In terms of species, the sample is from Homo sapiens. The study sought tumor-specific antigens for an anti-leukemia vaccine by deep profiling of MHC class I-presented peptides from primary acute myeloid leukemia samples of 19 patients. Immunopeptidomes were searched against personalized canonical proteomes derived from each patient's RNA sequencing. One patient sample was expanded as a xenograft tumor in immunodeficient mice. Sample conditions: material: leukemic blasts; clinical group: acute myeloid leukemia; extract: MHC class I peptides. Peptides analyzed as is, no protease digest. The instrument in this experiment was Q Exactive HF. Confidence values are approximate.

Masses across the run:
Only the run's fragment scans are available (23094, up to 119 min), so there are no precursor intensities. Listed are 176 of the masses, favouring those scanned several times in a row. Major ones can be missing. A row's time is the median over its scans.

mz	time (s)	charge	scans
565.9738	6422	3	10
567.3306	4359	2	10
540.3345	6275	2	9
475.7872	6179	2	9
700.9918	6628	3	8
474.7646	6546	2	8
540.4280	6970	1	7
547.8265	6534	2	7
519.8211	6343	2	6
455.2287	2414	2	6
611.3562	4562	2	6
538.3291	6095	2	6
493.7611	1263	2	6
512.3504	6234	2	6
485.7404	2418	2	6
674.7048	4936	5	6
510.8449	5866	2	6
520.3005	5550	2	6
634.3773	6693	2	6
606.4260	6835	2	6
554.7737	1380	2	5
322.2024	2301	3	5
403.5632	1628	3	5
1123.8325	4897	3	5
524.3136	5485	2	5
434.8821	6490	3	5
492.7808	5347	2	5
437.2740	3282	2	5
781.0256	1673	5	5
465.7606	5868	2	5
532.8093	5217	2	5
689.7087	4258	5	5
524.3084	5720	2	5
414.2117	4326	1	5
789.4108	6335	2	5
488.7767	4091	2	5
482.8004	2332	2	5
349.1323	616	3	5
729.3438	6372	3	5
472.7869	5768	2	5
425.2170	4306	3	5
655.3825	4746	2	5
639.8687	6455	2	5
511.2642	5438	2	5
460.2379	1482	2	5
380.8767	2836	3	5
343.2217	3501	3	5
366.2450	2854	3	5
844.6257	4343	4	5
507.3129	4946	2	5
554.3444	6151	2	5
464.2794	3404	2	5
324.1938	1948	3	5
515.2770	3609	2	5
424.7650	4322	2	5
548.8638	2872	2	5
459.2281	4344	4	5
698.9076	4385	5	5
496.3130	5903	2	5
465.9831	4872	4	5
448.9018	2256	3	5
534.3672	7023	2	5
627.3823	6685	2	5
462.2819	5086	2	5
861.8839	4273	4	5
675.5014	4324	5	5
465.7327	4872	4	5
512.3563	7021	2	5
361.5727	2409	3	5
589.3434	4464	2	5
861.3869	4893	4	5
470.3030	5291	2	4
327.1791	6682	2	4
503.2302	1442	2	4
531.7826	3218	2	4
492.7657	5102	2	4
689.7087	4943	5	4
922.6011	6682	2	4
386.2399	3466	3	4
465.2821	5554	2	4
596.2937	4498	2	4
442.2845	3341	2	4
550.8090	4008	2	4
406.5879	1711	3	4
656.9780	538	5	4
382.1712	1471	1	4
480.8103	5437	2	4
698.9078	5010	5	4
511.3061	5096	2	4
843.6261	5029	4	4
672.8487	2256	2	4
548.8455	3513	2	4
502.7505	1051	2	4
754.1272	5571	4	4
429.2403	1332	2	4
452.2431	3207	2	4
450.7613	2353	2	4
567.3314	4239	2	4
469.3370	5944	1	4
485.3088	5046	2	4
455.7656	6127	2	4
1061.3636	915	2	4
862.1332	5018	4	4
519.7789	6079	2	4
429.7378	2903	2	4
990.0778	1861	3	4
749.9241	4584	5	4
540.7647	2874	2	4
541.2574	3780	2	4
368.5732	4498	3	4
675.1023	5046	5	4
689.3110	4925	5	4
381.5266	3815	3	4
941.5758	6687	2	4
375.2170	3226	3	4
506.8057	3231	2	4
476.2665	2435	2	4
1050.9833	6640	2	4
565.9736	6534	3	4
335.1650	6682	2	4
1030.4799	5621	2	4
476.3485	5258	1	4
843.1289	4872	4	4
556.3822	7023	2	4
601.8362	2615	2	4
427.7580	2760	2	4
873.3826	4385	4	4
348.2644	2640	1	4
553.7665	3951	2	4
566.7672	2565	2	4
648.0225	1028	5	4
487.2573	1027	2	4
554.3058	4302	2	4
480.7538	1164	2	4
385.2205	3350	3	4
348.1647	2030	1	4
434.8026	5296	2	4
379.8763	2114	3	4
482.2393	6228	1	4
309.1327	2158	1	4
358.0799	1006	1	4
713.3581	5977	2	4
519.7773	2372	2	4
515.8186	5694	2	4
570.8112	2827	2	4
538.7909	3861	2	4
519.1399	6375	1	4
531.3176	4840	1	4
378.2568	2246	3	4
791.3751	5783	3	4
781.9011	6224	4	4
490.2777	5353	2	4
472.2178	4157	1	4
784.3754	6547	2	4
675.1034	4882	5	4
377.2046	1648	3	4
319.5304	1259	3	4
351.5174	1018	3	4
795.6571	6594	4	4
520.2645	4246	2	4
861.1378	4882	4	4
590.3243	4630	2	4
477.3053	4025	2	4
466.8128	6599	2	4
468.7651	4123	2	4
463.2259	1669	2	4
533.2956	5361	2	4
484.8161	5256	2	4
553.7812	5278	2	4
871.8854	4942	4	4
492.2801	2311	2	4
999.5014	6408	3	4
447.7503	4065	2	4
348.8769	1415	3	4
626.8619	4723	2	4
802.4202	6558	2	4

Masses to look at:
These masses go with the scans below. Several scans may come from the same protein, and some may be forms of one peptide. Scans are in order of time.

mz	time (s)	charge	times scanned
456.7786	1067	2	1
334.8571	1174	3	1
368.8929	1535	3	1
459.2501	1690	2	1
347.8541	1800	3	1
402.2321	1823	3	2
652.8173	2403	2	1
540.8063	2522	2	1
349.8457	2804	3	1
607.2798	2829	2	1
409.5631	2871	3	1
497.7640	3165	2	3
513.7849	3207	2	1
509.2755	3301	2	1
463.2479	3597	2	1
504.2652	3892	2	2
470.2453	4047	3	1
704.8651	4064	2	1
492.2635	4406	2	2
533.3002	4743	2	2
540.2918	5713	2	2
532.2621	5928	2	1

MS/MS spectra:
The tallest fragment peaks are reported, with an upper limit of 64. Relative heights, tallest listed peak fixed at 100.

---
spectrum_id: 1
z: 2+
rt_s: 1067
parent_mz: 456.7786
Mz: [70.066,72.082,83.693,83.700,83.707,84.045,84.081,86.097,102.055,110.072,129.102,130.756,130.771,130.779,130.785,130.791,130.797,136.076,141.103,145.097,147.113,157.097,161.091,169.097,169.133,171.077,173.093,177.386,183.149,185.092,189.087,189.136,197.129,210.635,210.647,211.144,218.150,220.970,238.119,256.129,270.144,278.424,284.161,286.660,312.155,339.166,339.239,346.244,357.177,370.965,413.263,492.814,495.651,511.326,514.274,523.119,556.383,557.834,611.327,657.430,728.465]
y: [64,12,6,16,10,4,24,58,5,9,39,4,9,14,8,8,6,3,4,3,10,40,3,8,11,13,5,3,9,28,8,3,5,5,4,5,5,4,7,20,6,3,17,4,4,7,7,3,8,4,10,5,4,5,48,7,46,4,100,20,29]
Rank 1: SPATPLKAK (99%)
From: Amyloid beta A4 precursor protein-binding family B member 1-interacting protein (APBB1IP, Q7Z5R6)
Annotation:
mz,ion
70.066,Imm-P
84.081,Imm-K-NH3
86.097,Imm-L/I
129.102,y1-H2O
141.103,int(PA-CO)
145.097,int(AT-CO)
147.113,y1
157.097,a2
169.097,int(PA)
173.093,int(AT)
183.149,int(PL-CO)
185.092,b2
211.144,int(PL)
218.150,y2
238.119,b3-H2O
256.129,b3
270.144,int(PAT)
339.166,b4-H2O
339.239,int(PLK)
346.244,y3
357.177,b4
413.263,y8 2+
556.383,y5
657.430,y6
728.465,y7

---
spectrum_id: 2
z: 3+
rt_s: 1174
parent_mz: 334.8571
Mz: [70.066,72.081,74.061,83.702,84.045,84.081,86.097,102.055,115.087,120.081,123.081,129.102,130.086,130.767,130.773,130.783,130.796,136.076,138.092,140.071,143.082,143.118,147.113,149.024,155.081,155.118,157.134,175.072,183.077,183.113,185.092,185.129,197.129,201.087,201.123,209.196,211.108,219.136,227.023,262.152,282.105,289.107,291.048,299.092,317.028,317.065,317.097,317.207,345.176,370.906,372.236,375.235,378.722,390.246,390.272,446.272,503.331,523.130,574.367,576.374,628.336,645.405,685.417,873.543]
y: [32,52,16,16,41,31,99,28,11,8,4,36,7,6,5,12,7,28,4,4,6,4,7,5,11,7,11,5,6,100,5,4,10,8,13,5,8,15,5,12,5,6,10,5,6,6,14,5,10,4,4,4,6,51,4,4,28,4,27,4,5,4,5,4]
Rank 1: EVEAAISRK (99%)
From: Targeting protein for Xklp2 (TPX2, Q9ULW0)
Annotation:
mz,ion
72.081,Imm-V
74.061,y1 2+
84.045,Imm-E-H2O
84.081,Imm-K-NH3
86.097,Imm-L/I
102.055,a1
129.102,y1-H2O
130.086,y1-NH3
147.113,y1
201.123,a2
211.108,b2-H2O
372.236,y3-H2O
378.722,y7-H2O 2+
390.246,y3
503.331,y4
574.367,y5
645.405,y6

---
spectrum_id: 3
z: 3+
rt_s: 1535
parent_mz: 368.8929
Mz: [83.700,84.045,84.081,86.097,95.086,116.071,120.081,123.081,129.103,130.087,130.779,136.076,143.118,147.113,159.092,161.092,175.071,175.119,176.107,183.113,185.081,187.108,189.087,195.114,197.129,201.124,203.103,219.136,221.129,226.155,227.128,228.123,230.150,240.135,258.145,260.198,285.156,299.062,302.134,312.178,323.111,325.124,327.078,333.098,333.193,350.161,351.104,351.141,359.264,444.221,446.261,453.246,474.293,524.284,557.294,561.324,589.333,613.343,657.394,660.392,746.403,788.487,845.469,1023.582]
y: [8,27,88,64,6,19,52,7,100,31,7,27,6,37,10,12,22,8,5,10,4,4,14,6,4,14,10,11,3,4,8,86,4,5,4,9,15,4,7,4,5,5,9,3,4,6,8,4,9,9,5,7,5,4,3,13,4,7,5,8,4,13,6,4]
Rank 1: STKKVSDVLK (99%)
From: Diacylglycerol kinase alpha (DGKA, P23743)
Annotation:
mz,ion
84.081,Imm-K-NH3
86.097,Imm-L/I
129.103,y1-H2O
130.087,y1-NH3
147.113,y1
159.092,b3 2+
161.092,a2
189.087,b2
260.198,y2
302.134,int(VSD)
359.264,y3
474.293,y4
561.324,y5
660.392,y6
746.403,b7
788.487,y7
845.469,b8

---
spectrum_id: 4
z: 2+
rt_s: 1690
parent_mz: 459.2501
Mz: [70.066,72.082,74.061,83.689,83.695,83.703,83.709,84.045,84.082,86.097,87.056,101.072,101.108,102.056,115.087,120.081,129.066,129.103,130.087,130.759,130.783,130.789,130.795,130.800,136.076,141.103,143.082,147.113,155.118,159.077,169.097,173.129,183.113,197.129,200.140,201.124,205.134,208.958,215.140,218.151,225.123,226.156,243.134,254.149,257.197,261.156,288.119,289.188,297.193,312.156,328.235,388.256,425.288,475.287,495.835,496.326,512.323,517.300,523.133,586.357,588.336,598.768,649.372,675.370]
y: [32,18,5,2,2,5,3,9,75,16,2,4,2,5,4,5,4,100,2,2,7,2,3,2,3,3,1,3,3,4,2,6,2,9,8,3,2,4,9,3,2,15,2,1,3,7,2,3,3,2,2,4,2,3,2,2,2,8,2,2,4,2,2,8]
Rank 1: EISAEVAAK (99%)
From: Putative RNA-binding protein Luc7-like 2 (LUC7L2, Q9Y383)
Annotation:
mz,ion
72.082,Imm-V
84.045,Imm-E-H2O
84.082,Imm-K-NH3
86.097,Imm-L/I
101.108,Imm-K
102.056,a1
129.103,y1-H2O
130.087,y1-NH3
147.113,y1
200.140,y2-H2O
201.124,y2-NH3
215.140,a2
218.151,y2
225.123,b2-H2O
243.134,b2
289.188,y3
312.156,b3-H2O
388.256,y4
517.300,y5
588.336,y6
675.370,y7

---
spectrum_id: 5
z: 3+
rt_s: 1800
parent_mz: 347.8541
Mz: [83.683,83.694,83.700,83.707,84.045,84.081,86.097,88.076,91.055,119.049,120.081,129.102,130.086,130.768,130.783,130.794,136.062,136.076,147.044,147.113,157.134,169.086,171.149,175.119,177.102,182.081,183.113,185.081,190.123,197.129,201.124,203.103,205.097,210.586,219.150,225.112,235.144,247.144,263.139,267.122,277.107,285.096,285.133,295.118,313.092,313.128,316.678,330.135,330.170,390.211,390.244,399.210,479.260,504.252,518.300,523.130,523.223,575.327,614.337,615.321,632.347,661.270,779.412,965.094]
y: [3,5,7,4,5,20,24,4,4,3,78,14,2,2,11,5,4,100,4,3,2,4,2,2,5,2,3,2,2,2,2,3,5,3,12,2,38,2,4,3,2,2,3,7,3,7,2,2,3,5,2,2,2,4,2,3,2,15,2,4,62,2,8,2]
Rank 1: YVFGGQRSK (99%)
From: Muskelin (MKLN1, Q9UL63)
Annotation:
mz,ion
84.045,Imm-Q-NH3
84.081,Imm-K-NH3
120.081,Imm-F
129.102,y1-H2O
130.086,y1-NH3
136.076,Imm-Y
147.113,y1
177.102,int(FG-CO)
205.097,int(FG)
219.150,int(VF-CO)
235.144,a2
247.144,int(VF)
263.139,b2
316.678,y6 2+
390.211,y7 2+
390.244,y3
399.210,int(GGQR)
518.300,y4
575.327,y5
614.337,y6-H2O
615.321,y6-NH3
632.347,y6
779.412,y7

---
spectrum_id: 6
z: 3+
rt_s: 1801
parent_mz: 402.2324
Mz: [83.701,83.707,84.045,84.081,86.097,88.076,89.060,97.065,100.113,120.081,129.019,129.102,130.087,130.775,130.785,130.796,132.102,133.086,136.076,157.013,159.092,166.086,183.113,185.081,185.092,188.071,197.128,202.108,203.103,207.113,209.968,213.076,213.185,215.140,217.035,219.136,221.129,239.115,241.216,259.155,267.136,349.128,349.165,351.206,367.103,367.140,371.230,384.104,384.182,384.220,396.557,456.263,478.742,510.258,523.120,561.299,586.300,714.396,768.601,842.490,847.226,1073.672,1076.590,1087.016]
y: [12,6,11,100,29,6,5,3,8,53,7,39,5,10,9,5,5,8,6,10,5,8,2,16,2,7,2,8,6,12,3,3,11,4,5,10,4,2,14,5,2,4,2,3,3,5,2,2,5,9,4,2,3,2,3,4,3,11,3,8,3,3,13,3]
Rank 1: KSFKKRYTF (99%)
From: Zinc finger protein 335 (ZNF335, Q9H4Z2)
Annotation:
mz,ion
84.081,Imm-K-NH3
120.081,Imm-F
136.076,Imm-Y
166.086,y1
267.136,y2
396.557,p-NH3 3+
586.300,y4
714.396,y5
842.490,y6
1076.590,y8

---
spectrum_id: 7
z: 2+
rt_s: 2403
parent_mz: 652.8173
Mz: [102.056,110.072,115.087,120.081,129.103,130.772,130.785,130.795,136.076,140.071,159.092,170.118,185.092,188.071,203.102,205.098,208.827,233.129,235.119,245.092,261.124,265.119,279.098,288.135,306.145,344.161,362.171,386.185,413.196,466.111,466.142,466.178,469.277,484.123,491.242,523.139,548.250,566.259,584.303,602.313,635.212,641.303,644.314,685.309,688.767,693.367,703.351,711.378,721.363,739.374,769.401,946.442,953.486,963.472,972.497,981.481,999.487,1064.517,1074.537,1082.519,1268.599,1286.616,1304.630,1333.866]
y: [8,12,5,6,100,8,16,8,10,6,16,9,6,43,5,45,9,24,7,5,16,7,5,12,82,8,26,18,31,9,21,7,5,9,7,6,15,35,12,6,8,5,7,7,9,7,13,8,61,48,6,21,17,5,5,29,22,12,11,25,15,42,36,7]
Rank 1: ETKKDHPYTW (99%)
From: Protein phosphatase methylesterase 1 (PPME1, Q9Y570)
Annotation:
mz,ion
102.056,a1
110.072,Imm-H
136.076,Imm-Y
159.092,Imm-W
203.102,a2
205.098,y1
233.129,int(PY-CO)
235.119,int(HP)
261.124,int(PY)
265.119,int(YT)
288.135,y2-H2O
306.145,y2
344.161,int(PYT-H2O)
362.171,int(PYT)
469.277,b4-H2O
491.242,b8-H2O 2+
548.250,y4-H2O
566.259,y4
584.303,b5-H2O
602.313,b5
685.309,y5-H2O
711.378,a6
721.363,b6-H2O
739.374,b6
946.442,y7
981.481,b8-H2O
999.487,b8
1074.537,y8
1082.519,b9-H2O
1304.630,p

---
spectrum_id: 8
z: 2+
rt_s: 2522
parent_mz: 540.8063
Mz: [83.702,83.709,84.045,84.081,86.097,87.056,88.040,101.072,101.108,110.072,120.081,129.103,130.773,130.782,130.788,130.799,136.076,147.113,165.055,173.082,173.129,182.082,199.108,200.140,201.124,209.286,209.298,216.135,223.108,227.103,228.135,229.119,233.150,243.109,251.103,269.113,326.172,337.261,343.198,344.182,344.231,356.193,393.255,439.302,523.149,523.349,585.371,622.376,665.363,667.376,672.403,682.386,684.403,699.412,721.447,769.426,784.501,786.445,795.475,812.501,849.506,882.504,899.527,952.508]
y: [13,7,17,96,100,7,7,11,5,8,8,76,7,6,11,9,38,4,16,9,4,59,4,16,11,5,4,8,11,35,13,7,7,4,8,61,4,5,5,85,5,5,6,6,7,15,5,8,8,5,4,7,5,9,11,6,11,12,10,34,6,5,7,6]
Rank 1: KSKLQNLSY (99%)
From: Engulfment and cell motility protein 1 (ELMO1, Q92556)
Annotation:
mz,ion
84.045,Imm-Q-NH3
84.081,Imm-K-NH3
86.097,Imm-L/I
87.056,Imm-N
101.072,Imm-Q
101.108,a1
136.076,Imm-Y
182.082,y1
199.108,b2-NH3
216.135,b2
251.103,y2-H2O
269.113,y2
344.231,b3
356.193,int(LQN)
439.302,b4-H2O
585.371,b5
682.386,b6-NH3
699.412,b6
784.501,a7
795.475,b7-NH3
812.501,b7
882.504,b8-NH3
899.527,b8
952.508,y8

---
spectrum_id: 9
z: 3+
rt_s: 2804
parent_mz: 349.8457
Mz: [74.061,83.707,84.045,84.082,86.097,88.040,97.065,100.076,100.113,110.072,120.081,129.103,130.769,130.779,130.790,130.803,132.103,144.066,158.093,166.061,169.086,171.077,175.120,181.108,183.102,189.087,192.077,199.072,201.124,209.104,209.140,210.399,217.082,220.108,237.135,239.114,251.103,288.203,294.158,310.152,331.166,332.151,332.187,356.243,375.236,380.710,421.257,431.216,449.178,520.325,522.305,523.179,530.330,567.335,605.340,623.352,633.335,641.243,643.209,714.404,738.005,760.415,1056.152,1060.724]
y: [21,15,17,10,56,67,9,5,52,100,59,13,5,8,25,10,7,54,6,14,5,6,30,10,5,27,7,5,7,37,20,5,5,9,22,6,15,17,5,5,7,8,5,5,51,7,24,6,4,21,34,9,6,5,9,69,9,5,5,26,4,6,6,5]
Rank 1: DTAHTFSLR (99%)
From: Centrosomal protein of 95 kDa (CEP95, Q96GE4)
Annotation:
mz,ion
74.061,Imm-T
86.097,Imm-L/I
88.040,a1
110.072,Imm-H
120.081,Imm-F
158.093,y1-NH3
175.120,y1
181.108,int(AH-CO)
189.087,a2
199.072,b2-H2O
201.124,int(SL)
209.104,int(AH)
217.082,b2
239.114,int(HT)
288.203,y2
310.152,int(TAH)
375.236,y3
380.710,y6 2+
522.305,y4
605.340,y5-H2O
623.352,y5
760.415,y6

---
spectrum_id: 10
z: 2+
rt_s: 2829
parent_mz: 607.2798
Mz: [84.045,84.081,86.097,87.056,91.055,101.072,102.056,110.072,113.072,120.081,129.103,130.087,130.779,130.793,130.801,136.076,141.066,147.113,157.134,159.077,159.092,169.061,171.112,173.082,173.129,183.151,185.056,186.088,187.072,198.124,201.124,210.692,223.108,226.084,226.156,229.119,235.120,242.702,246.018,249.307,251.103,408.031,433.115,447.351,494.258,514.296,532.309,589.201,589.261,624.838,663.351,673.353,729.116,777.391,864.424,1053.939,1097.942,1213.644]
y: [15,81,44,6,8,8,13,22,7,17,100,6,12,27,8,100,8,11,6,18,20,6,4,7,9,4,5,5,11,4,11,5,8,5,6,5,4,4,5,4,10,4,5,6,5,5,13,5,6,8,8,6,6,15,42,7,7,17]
Rank 1: DAYSNMGNTLK (99%)
From: UDP-N-acetylglucosamine--peptide N-acetylglucosaminyltransferase 110 kDa subunit (OGT, O15294)
Annotation:
mz,ion
84.081,Imm-K-NH3
86.097,Imm-L/I
87.056,Imm-N
129.103,y1-H2O
130.087,y1-NH3
136.076,Imm-Y
147.113,y1
159.077,a2
169.061,b2-H2O
187.072,b2
514.296,y5-H2O
532.309,y5
663.351,y6
777.391,y7
864.424,y8

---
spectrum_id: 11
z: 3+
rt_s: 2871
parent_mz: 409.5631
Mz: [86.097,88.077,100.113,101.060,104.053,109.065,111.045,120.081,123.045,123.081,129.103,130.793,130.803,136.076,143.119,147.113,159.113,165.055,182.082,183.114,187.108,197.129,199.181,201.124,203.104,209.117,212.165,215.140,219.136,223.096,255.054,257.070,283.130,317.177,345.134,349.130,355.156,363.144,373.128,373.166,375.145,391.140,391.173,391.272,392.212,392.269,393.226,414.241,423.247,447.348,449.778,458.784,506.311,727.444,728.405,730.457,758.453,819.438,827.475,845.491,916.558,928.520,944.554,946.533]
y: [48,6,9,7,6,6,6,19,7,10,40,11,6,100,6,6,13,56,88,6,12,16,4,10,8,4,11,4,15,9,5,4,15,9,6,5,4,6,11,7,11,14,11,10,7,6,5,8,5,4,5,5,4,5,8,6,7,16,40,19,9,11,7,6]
Rank 1: KSRLSSVSVTY (90%)
From: Protein C-ets-2 (ETS2, P15036)
Annotation:
mz,ion
86.097,Imm-L/I
136.076,Imm-Y
182.082,y1
283.130,y2
414.241,b8-H2O 2+
423.247,b8 2+
730.457,a7
758.453,b7
827.475,b8-H2O
845.491,b8
916.558,a9
944.554,b9

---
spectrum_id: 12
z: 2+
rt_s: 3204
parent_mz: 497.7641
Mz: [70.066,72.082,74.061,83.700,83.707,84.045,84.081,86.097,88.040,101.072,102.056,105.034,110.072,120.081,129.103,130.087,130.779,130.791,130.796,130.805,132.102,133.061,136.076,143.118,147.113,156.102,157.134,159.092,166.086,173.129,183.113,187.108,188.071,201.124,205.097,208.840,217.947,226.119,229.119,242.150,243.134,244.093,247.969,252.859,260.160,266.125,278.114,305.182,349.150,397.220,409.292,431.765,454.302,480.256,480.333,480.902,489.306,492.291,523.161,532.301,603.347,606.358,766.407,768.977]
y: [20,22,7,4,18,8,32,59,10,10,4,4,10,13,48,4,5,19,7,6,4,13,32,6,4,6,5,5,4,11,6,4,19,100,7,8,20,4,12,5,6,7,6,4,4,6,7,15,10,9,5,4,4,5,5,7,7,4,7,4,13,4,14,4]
Rank 1: DIYNAISAK (90%)
From: Long-chain fatty acid transport protein 2 (SLC27A2, O14975)
Annotation:
mz,ion
84.081,Imm-K-NH3
86.097,Imm-L/I
88.040,a1
129.103,y1-H2O
130.087,y1-NH3
136.076,Imm-Y
147.113,y1
201.124,a2
229.119,b2
305.182,y3
349.150,int(YNA)
489.306,y5
603.347,y6
766.407,y7

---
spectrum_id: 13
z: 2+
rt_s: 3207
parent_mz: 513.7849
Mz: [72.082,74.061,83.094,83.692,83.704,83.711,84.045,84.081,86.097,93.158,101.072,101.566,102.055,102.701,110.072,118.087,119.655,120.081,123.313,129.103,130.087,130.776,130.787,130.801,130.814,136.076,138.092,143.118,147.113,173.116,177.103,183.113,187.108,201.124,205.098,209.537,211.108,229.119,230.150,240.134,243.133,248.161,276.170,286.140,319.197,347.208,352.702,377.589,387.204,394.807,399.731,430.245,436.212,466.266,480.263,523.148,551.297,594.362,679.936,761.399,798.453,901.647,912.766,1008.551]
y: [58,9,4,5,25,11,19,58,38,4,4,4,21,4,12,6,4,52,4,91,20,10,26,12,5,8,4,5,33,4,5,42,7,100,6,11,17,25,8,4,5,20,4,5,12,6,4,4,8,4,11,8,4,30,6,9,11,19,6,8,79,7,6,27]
Rank 1: EVGFKFATK (99%)
From: Transmembrane protein 164 (TMEM164, Q5U3C3)
Annotation:
mz,ion
72.082,Imm-V
74.061,Imm-T
84.045,Imm-E-H2O
84.081,Imm-K-NH3
102.055,a1
120.081,Imm-F
129.103,y1-H2O
130.087,y1-NH3
147.113,y1
177.103,int(GF-CO)
201.124,a2
205.098,int(GF)
211.108,b2-H2O
229.119,b2
230.150,y2-H2O
248.161,y2
276.170,int(FK)
286.140,b3
319.197,y3
347.208,int(KFA)
399.731,y7 2+
466.266,y4
480.263,int(GFKF)
594.362,y5
761.399,b7-H2O
798.453,y7

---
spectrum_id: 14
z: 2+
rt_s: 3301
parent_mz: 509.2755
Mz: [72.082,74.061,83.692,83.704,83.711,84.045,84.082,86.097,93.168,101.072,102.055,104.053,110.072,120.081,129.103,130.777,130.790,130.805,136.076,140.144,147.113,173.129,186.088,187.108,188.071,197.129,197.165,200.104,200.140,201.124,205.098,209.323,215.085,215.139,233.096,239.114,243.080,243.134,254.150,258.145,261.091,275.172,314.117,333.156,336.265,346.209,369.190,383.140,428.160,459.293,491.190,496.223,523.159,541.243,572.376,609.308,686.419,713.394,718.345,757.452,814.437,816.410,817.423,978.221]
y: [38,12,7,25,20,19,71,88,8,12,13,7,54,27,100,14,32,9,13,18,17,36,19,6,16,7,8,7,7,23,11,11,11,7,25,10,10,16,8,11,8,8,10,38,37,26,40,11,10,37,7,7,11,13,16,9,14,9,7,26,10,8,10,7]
Rank 1: EMANILAQK (99%)
From: Engulfment and cell motility protein 1 (ELMO1, Q92556)
Annotation:
mz,ion
84.045,Imm-E-H2O
84.082,Imm-K-NH3
86.097,Imm-L/I
101.072,Imm-Q
102.055,a1
104.053,Imm-M
129.103,y1-H2O
147.113,y1
233.096,a2
243.080,b2-H2O
258.145,y2-NH3
261.091,b2
275.172,y2
314.117,b3-H2O
346.209,y3
428.160,b4-H2O
459.293,y4
541.243,b5-H2O
572.376,y5
686.419,y6
757.452,y7

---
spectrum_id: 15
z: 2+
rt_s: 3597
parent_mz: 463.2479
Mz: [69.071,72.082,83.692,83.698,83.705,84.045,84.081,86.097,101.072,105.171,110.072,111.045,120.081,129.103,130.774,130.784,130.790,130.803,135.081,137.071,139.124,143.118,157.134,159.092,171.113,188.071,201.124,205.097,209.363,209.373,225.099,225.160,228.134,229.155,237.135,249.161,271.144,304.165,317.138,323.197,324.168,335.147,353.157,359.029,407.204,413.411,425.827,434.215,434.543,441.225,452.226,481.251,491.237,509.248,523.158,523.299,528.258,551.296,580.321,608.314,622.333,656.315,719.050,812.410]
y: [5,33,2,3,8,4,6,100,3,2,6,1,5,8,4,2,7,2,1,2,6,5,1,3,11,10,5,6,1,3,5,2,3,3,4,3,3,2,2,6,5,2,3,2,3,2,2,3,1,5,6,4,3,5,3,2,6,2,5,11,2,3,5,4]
Rank 1: IGVQSHVW (99%)
From: Diacylglycerol kinase alpha (DGKA, P23743)
Annotation:
mz,ion
72.082,Imm-V
84.045,Imm-Q-NH3
86.097,Imm-L/I
101.072,Imm-Q
110.072,Imm-H
143.118,a2
159.092,Imm-W
171.113,b2
205.097,y1
225.099,int(SH)
228.134,int(VQ)
237.135,int(HV)
304.165,y2
324.168,int(SHV)
335.147,int(QSH-H2O)
353.157,int(QSH)
441.225,y3
452.226,int(VQSH)
528.258,y4
622.333,b6
656.315,y5
812.410,y7

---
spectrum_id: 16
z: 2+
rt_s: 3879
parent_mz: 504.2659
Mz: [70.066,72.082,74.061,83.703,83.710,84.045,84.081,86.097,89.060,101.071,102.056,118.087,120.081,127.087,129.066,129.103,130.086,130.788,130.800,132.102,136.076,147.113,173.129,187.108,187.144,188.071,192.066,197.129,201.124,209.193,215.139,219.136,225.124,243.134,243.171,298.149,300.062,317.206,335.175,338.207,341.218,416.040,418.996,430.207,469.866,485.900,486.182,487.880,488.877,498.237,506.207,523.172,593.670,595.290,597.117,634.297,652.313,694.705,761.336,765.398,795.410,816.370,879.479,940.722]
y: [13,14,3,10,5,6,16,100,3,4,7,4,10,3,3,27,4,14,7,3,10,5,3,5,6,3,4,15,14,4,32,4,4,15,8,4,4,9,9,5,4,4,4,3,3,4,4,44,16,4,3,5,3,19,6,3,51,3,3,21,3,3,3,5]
Rank 1: ELLGPYGMK (99%)
From: Nck-associated protein 1-like (NCKAP1L, P55160) (or a close relative)
Annotation:
mz,ion
70.066,Imm-P
84.045,Imm-E-H2O
84.081,Imm-K-NH3
86.097,Imm-L/I
102.056,a1
129.103,y1-H2O
130.086,y1-NH3
136.076,Imm-Y
147.113,y1
215.139,a2
225.124,b2-H2O
243.134,b2
298.149,y5 2+
335.175,y3
338.207,b3-H2O
498.237,y4
595.290,y5
652.313,y6
765.398,y7

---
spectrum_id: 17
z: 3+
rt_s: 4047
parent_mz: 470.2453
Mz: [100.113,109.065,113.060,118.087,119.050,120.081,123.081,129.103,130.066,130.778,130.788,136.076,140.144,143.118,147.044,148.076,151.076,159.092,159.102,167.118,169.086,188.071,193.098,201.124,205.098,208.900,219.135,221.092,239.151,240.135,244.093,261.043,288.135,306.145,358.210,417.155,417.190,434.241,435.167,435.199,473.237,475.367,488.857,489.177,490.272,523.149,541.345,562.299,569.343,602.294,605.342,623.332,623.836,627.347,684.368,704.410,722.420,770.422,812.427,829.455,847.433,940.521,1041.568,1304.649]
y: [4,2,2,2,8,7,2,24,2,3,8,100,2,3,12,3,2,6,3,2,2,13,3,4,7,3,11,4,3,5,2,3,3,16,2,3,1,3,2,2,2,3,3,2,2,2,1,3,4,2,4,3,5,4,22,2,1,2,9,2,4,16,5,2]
Rank 1: YGIRELDQKTW (99%)
From: Protein CEBPZOS (CEBPZOS, A8MTT3)
Annotation:
mz,ion
136.076,Imm-Y
159.092,Imm-W
193.098,a2
205.098,y1
221.092,b2
288.135,y2-H2O
306.145,y2
358.210,int(QKT)
434.241,y3
473.237,int(DQKT)
562.299,y4
602.294,b5-NH3
623.332,y10 2+
847.433,b7

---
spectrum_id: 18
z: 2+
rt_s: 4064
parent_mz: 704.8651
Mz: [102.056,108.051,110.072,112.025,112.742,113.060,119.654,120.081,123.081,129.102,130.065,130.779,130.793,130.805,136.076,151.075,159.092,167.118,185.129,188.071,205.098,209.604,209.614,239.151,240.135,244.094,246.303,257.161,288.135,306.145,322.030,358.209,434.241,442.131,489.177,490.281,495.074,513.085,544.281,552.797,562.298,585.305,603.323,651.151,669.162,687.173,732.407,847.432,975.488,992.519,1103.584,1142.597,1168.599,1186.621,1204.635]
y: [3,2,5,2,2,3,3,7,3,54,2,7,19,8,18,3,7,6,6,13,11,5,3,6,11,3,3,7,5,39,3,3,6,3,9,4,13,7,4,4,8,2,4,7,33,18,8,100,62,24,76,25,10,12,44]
The same neutral mass as scan 17, at another charge and at about the same time. Shared peaks include that scan's b7, y1, y2, y3 and y4.
Rank 1: YGIRELDQKTW (99%)
From: Protein CEBPZOS (CEBPZOS, A8MTT3)
Annotation:
mz,ion
102.056,Imm-E
136.076,Imm-Y
159.092,Imm-W
205.098,y1
244.094,int(DQ)
257.161,int(QK)
288.135,y2-H2O
306.145,y2
358.209,int(QKT)
434.241,y3
490.281,b4
562.298,y4
732.407,b6
847.432,b7
975.488,b8
1103.584,b9
1186.621,b10-H2O
1204.635,b10

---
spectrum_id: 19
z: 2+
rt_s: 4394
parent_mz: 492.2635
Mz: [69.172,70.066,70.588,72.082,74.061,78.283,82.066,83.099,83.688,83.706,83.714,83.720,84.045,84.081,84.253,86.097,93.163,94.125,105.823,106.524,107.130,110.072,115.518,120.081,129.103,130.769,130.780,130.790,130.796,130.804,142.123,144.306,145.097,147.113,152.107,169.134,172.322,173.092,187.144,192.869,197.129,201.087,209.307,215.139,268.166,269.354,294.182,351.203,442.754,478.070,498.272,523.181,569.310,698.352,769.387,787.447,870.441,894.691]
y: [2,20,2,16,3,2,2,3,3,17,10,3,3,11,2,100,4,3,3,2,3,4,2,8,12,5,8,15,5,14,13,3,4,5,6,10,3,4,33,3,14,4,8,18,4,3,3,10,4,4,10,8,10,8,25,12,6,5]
Rank 1: LTAEAFGFK (99%)
From: Fascin (FSCN1, Q16658)
Annotation:
mz,ion
74.061,Imm-T
84.045,Imm-E-H2O
84.081,Imm-K-NH3
86.097,Imm-L/I
120.081,Imm-F
129.103,y1-H2O
145.097,int(TA-CO)
147.113,y1
173.092,int(TA)
187.144,a2
197.129,b2-H2O
201.087,int(AE)
215.139,b2
268.166,b3-H2O
294.182,y2
351.203,y3
498.272,y4
569.310,y5
698.352,y6
769.387,y7
870.441,y8

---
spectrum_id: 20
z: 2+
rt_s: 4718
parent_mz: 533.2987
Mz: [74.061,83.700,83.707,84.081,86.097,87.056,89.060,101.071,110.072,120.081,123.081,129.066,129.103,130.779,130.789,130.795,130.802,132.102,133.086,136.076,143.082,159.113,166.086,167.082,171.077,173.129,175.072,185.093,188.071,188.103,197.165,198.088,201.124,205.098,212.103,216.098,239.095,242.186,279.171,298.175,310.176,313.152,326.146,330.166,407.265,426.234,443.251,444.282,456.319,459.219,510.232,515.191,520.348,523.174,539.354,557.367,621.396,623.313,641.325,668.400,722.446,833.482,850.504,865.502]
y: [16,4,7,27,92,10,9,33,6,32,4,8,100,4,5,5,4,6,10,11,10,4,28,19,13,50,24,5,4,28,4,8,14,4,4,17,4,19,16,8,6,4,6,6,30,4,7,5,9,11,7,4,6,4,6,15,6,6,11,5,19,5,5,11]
Rank 1: NTQTTIKLF (99%)
From: Heterogeneous nuclear ribonucleoprotein K (HNRNPK, P61978)
Annotation:
mz,ion
74.061,Imm-T
84.081,Imm-K-NH3
86.097,Imm-L/I
87.056,a1
101.071,Imm-Q
120.081,Imm-F
166.086,y1
188.103,a2
198.088,b2-H2O
216.098,b2
279.171,y2
326.146,b3-H2O
407.265,y3
444.282,int(TTIK)
456.319,int(TIKL)
520.348,y4
621.396,y5
641.325,b6-H2O
722.446,y6
833.482,y7-NH3
850.504,y7

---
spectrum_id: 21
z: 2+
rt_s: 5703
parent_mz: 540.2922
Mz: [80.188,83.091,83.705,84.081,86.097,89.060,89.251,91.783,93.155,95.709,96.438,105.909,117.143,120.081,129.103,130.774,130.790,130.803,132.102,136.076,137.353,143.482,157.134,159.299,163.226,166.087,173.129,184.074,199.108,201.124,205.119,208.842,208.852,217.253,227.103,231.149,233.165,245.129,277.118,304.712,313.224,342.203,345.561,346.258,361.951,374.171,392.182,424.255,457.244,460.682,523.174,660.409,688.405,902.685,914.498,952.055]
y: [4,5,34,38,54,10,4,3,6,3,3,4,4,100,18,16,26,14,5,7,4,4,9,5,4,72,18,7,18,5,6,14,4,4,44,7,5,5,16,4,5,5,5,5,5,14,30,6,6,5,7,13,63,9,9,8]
Rank 1: KALEVFPEF (90%)
From: UDP-N-acetylglucosamine--peptide N-acetylglucosaminyltransferase 110 kDa subunit (OGT, O15294)
Annotation:
mz,ion
84.081,Imm-K-NH3
86.097,Imm-L/I
120.081,Imm-F
166.087,y1
199.108,int(PE-CO)
227.103,int(PE)
245.129,int(FP)
277.118,y2-H2O
313.224,b3
342.203,int(LEV)
374.171,y3-H2O
392.182,y3
424.255,b4-H2O
660.409,a6
688.405,b6
914.498,b8

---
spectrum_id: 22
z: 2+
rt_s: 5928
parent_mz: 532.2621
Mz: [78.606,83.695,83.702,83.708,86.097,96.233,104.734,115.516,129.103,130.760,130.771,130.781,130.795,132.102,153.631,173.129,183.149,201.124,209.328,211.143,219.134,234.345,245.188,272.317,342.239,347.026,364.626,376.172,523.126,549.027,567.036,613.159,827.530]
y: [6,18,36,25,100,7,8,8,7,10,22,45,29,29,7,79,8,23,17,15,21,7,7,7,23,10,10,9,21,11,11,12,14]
Rank 1: no confident match

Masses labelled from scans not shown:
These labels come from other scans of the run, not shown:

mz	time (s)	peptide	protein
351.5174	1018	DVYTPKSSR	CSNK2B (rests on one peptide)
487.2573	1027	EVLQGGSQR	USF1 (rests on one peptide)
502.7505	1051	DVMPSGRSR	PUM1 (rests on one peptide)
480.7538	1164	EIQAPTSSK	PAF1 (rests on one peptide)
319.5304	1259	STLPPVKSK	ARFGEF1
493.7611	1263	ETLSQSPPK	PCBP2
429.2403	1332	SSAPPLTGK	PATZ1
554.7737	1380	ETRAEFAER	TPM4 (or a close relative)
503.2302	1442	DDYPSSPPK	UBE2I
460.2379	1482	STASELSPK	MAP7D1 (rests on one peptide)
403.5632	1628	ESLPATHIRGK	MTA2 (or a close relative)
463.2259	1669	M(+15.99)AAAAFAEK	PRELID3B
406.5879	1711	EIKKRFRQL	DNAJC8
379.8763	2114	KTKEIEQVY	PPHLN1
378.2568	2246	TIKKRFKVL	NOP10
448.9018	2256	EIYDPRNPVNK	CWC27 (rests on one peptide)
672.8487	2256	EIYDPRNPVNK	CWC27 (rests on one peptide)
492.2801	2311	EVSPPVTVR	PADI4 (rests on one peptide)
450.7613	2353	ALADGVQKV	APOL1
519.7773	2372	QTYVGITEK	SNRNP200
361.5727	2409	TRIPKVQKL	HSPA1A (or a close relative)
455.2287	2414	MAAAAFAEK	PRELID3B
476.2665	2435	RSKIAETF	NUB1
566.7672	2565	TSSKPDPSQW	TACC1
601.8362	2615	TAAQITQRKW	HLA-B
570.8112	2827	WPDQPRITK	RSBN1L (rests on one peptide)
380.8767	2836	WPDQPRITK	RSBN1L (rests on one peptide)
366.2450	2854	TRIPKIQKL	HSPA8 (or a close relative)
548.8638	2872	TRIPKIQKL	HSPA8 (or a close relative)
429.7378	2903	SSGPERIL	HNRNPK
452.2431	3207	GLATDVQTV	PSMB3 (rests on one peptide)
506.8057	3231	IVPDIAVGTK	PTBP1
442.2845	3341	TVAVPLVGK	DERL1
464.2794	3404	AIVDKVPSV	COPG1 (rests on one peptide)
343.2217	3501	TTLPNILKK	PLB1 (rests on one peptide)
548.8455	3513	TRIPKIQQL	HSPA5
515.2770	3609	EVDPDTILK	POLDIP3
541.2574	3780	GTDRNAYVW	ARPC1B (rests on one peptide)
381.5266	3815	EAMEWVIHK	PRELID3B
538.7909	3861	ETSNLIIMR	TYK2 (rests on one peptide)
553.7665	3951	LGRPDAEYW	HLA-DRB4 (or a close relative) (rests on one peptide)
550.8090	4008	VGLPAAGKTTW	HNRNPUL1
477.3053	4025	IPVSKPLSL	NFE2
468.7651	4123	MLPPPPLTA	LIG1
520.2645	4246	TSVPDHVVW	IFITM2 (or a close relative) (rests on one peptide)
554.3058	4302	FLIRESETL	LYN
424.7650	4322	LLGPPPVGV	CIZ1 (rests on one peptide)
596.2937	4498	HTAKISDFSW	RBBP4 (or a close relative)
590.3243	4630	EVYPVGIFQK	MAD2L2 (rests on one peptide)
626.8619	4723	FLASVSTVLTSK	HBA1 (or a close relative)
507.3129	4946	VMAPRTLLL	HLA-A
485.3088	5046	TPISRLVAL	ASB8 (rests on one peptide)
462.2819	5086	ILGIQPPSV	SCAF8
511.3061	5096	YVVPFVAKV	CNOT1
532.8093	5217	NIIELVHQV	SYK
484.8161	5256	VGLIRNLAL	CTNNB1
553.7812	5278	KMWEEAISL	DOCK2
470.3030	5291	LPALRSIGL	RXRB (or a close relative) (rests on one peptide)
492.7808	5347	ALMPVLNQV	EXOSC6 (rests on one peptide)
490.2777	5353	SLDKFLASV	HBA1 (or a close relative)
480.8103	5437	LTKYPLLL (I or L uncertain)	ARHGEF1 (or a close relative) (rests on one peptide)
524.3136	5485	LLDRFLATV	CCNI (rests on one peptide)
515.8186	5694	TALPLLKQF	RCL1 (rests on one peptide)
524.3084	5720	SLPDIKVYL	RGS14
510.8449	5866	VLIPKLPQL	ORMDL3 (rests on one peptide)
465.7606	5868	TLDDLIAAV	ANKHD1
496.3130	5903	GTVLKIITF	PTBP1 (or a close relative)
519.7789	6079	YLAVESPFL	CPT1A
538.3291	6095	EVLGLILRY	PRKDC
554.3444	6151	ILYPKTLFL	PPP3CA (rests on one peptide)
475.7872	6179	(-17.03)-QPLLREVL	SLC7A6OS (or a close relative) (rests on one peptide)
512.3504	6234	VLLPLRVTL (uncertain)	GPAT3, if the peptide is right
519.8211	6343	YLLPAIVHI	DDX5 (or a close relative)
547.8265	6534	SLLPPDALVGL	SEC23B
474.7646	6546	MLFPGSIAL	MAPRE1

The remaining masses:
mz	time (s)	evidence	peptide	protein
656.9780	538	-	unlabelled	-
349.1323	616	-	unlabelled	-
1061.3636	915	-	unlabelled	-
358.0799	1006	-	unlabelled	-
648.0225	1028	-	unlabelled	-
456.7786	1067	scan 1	SPATPLKAK	APBB1IP
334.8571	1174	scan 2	EVEAAISRK	TPX2
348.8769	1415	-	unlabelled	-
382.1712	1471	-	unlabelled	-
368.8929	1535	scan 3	STKKVSDVLK	DGKA
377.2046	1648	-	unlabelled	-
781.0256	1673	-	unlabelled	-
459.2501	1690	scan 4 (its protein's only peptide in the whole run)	EISAEVAAK	LUC7L2 (rests on one peptide)
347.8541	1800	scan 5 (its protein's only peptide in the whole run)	YVFGGQRSK	MKLN1 (rests on one peptide)
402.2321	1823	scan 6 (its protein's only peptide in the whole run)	KSFKKRYTF	ZNF335 (rests on one peptide)
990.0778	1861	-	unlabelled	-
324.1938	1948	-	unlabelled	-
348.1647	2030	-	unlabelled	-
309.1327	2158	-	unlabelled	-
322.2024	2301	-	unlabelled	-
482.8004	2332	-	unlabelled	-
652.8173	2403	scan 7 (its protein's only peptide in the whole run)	ETKKDHPYTW	PPME1 (rests on one peptide)
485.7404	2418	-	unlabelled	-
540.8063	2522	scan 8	KSKLQNLSY	ELMO1
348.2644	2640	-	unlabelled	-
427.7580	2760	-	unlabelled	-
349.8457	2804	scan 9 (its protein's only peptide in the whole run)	DTAHTFSLR	CEP95 (rests on one peptide)
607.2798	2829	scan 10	DAYSNMGNTLK	OGT
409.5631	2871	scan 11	KSRLSSVSVTY	ETS2
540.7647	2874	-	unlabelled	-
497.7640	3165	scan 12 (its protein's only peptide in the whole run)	DIYNAISAK	SLC27A2 (rests on one peptide)
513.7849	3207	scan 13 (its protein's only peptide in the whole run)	EVGFKFATK	TMEM164 (rests on one peptide)
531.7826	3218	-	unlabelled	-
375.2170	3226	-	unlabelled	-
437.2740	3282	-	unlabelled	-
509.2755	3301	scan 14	EMANILAQK	ELMO1
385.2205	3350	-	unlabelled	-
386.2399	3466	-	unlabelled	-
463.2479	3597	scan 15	IGVQSHVW	DGKA
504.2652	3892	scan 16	ELLGPYGMK	NCKAP1L (or a close relative)
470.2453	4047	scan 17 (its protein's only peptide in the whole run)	YGIRELDQKTW	CEBPZOS (rests on one peptide)
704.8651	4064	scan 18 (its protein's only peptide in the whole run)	YGIRELDQKTW	CEBPZOS (rests on one peptide)
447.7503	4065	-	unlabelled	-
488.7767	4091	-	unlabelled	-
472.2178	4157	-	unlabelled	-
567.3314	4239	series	probably a PEG-type polymer or detergent, in a series with steps of C2H4O	-
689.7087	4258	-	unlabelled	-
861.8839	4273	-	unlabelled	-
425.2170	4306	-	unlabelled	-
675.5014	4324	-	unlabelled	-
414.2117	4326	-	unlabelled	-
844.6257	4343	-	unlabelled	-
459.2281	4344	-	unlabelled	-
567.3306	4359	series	probably a PEG-type polymer or detergent, in a series with steps of C2H4O	-
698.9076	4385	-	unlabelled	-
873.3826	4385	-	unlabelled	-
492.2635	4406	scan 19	LTAEAFGFK	FSCN1
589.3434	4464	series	probably a PEG-type polymer or detergent, in a series with steps of C2H4O	-
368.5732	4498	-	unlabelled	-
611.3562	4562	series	probably a PEG-type polymer or detergent, in a series with steps of C2H4O	-
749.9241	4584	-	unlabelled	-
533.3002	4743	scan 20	NTQTTIKLF	HNRNPK
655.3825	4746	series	probably a PEG-type polymer or detergent, in a series with steps of C2H4O	-
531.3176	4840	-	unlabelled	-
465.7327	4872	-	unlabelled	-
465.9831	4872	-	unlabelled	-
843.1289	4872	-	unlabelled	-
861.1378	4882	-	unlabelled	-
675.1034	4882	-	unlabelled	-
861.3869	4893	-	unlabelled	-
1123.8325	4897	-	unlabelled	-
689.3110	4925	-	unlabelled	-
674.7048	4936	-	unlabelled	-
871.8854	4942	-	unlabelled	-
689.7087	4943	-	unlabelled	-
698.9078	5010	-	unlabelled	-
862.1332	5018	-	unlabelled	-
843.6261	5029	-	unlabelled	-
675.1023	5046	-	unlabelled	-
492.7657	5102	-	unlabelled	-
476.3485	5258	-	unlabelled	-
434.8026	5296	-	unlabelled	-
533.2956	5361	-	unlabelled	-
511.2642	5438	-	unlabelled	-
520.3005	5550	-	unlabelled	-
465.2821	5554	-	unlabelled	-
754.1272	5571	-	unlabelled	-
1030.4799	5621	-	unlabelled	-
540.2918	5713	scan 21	KALEVFPEF	OGT
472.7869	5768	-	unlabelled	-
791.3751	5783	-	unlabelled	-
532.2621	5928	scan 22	unlabelled	-
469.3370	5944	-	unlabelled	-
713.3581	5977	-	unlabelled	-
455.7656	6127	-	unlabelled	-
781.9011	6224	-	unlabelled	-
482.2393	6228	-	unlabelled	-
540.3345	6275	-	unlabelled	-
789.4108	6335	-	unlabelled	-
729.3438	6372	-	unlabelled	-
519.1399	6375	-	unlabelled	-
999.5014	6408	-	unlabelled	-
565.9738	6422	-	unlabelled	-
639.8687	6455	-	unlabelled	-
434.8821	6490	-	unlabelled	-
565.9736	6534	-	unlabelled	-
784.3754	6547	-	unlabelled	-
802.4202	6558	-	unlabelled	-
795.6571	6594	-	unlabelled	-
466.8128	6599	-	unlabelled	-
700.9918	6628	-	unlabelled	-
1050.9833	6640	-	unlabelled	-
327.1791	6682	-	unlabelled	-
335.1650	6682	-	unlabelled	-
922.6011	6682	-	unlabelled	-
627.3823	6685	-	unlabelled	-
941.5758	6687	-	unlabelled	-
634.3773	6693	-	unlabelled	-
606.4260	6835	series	probably a PEG-type polymer or detergent, in a series with steps of C2H4O	-
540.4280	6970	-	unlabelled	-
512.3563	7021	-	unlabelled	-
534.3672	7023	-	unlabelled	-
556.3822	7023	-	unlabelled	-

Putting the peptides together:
- Scans 3 and 15: 2 peptides of Diacylglycerol kinase alpha (DGKA, P23743). These scans cover residues 23-32 and 265-272 of its 735 residues.
- Scans 8 and 14: 2 peptides of Engulfment and cell motility protein 1 (ELMO1, Q92556). These scans cover residues 261-269 and 503-511 of its 727 residues.
- Scans 10 and 21: 2 peptides of UDP-N-acetylglucosamine--peptide N-acetylglucosaminyltransferase 110 kDa subunit (OGT, O15294). These scans cover residues 352-360 and 396-406 of its 1046 residues.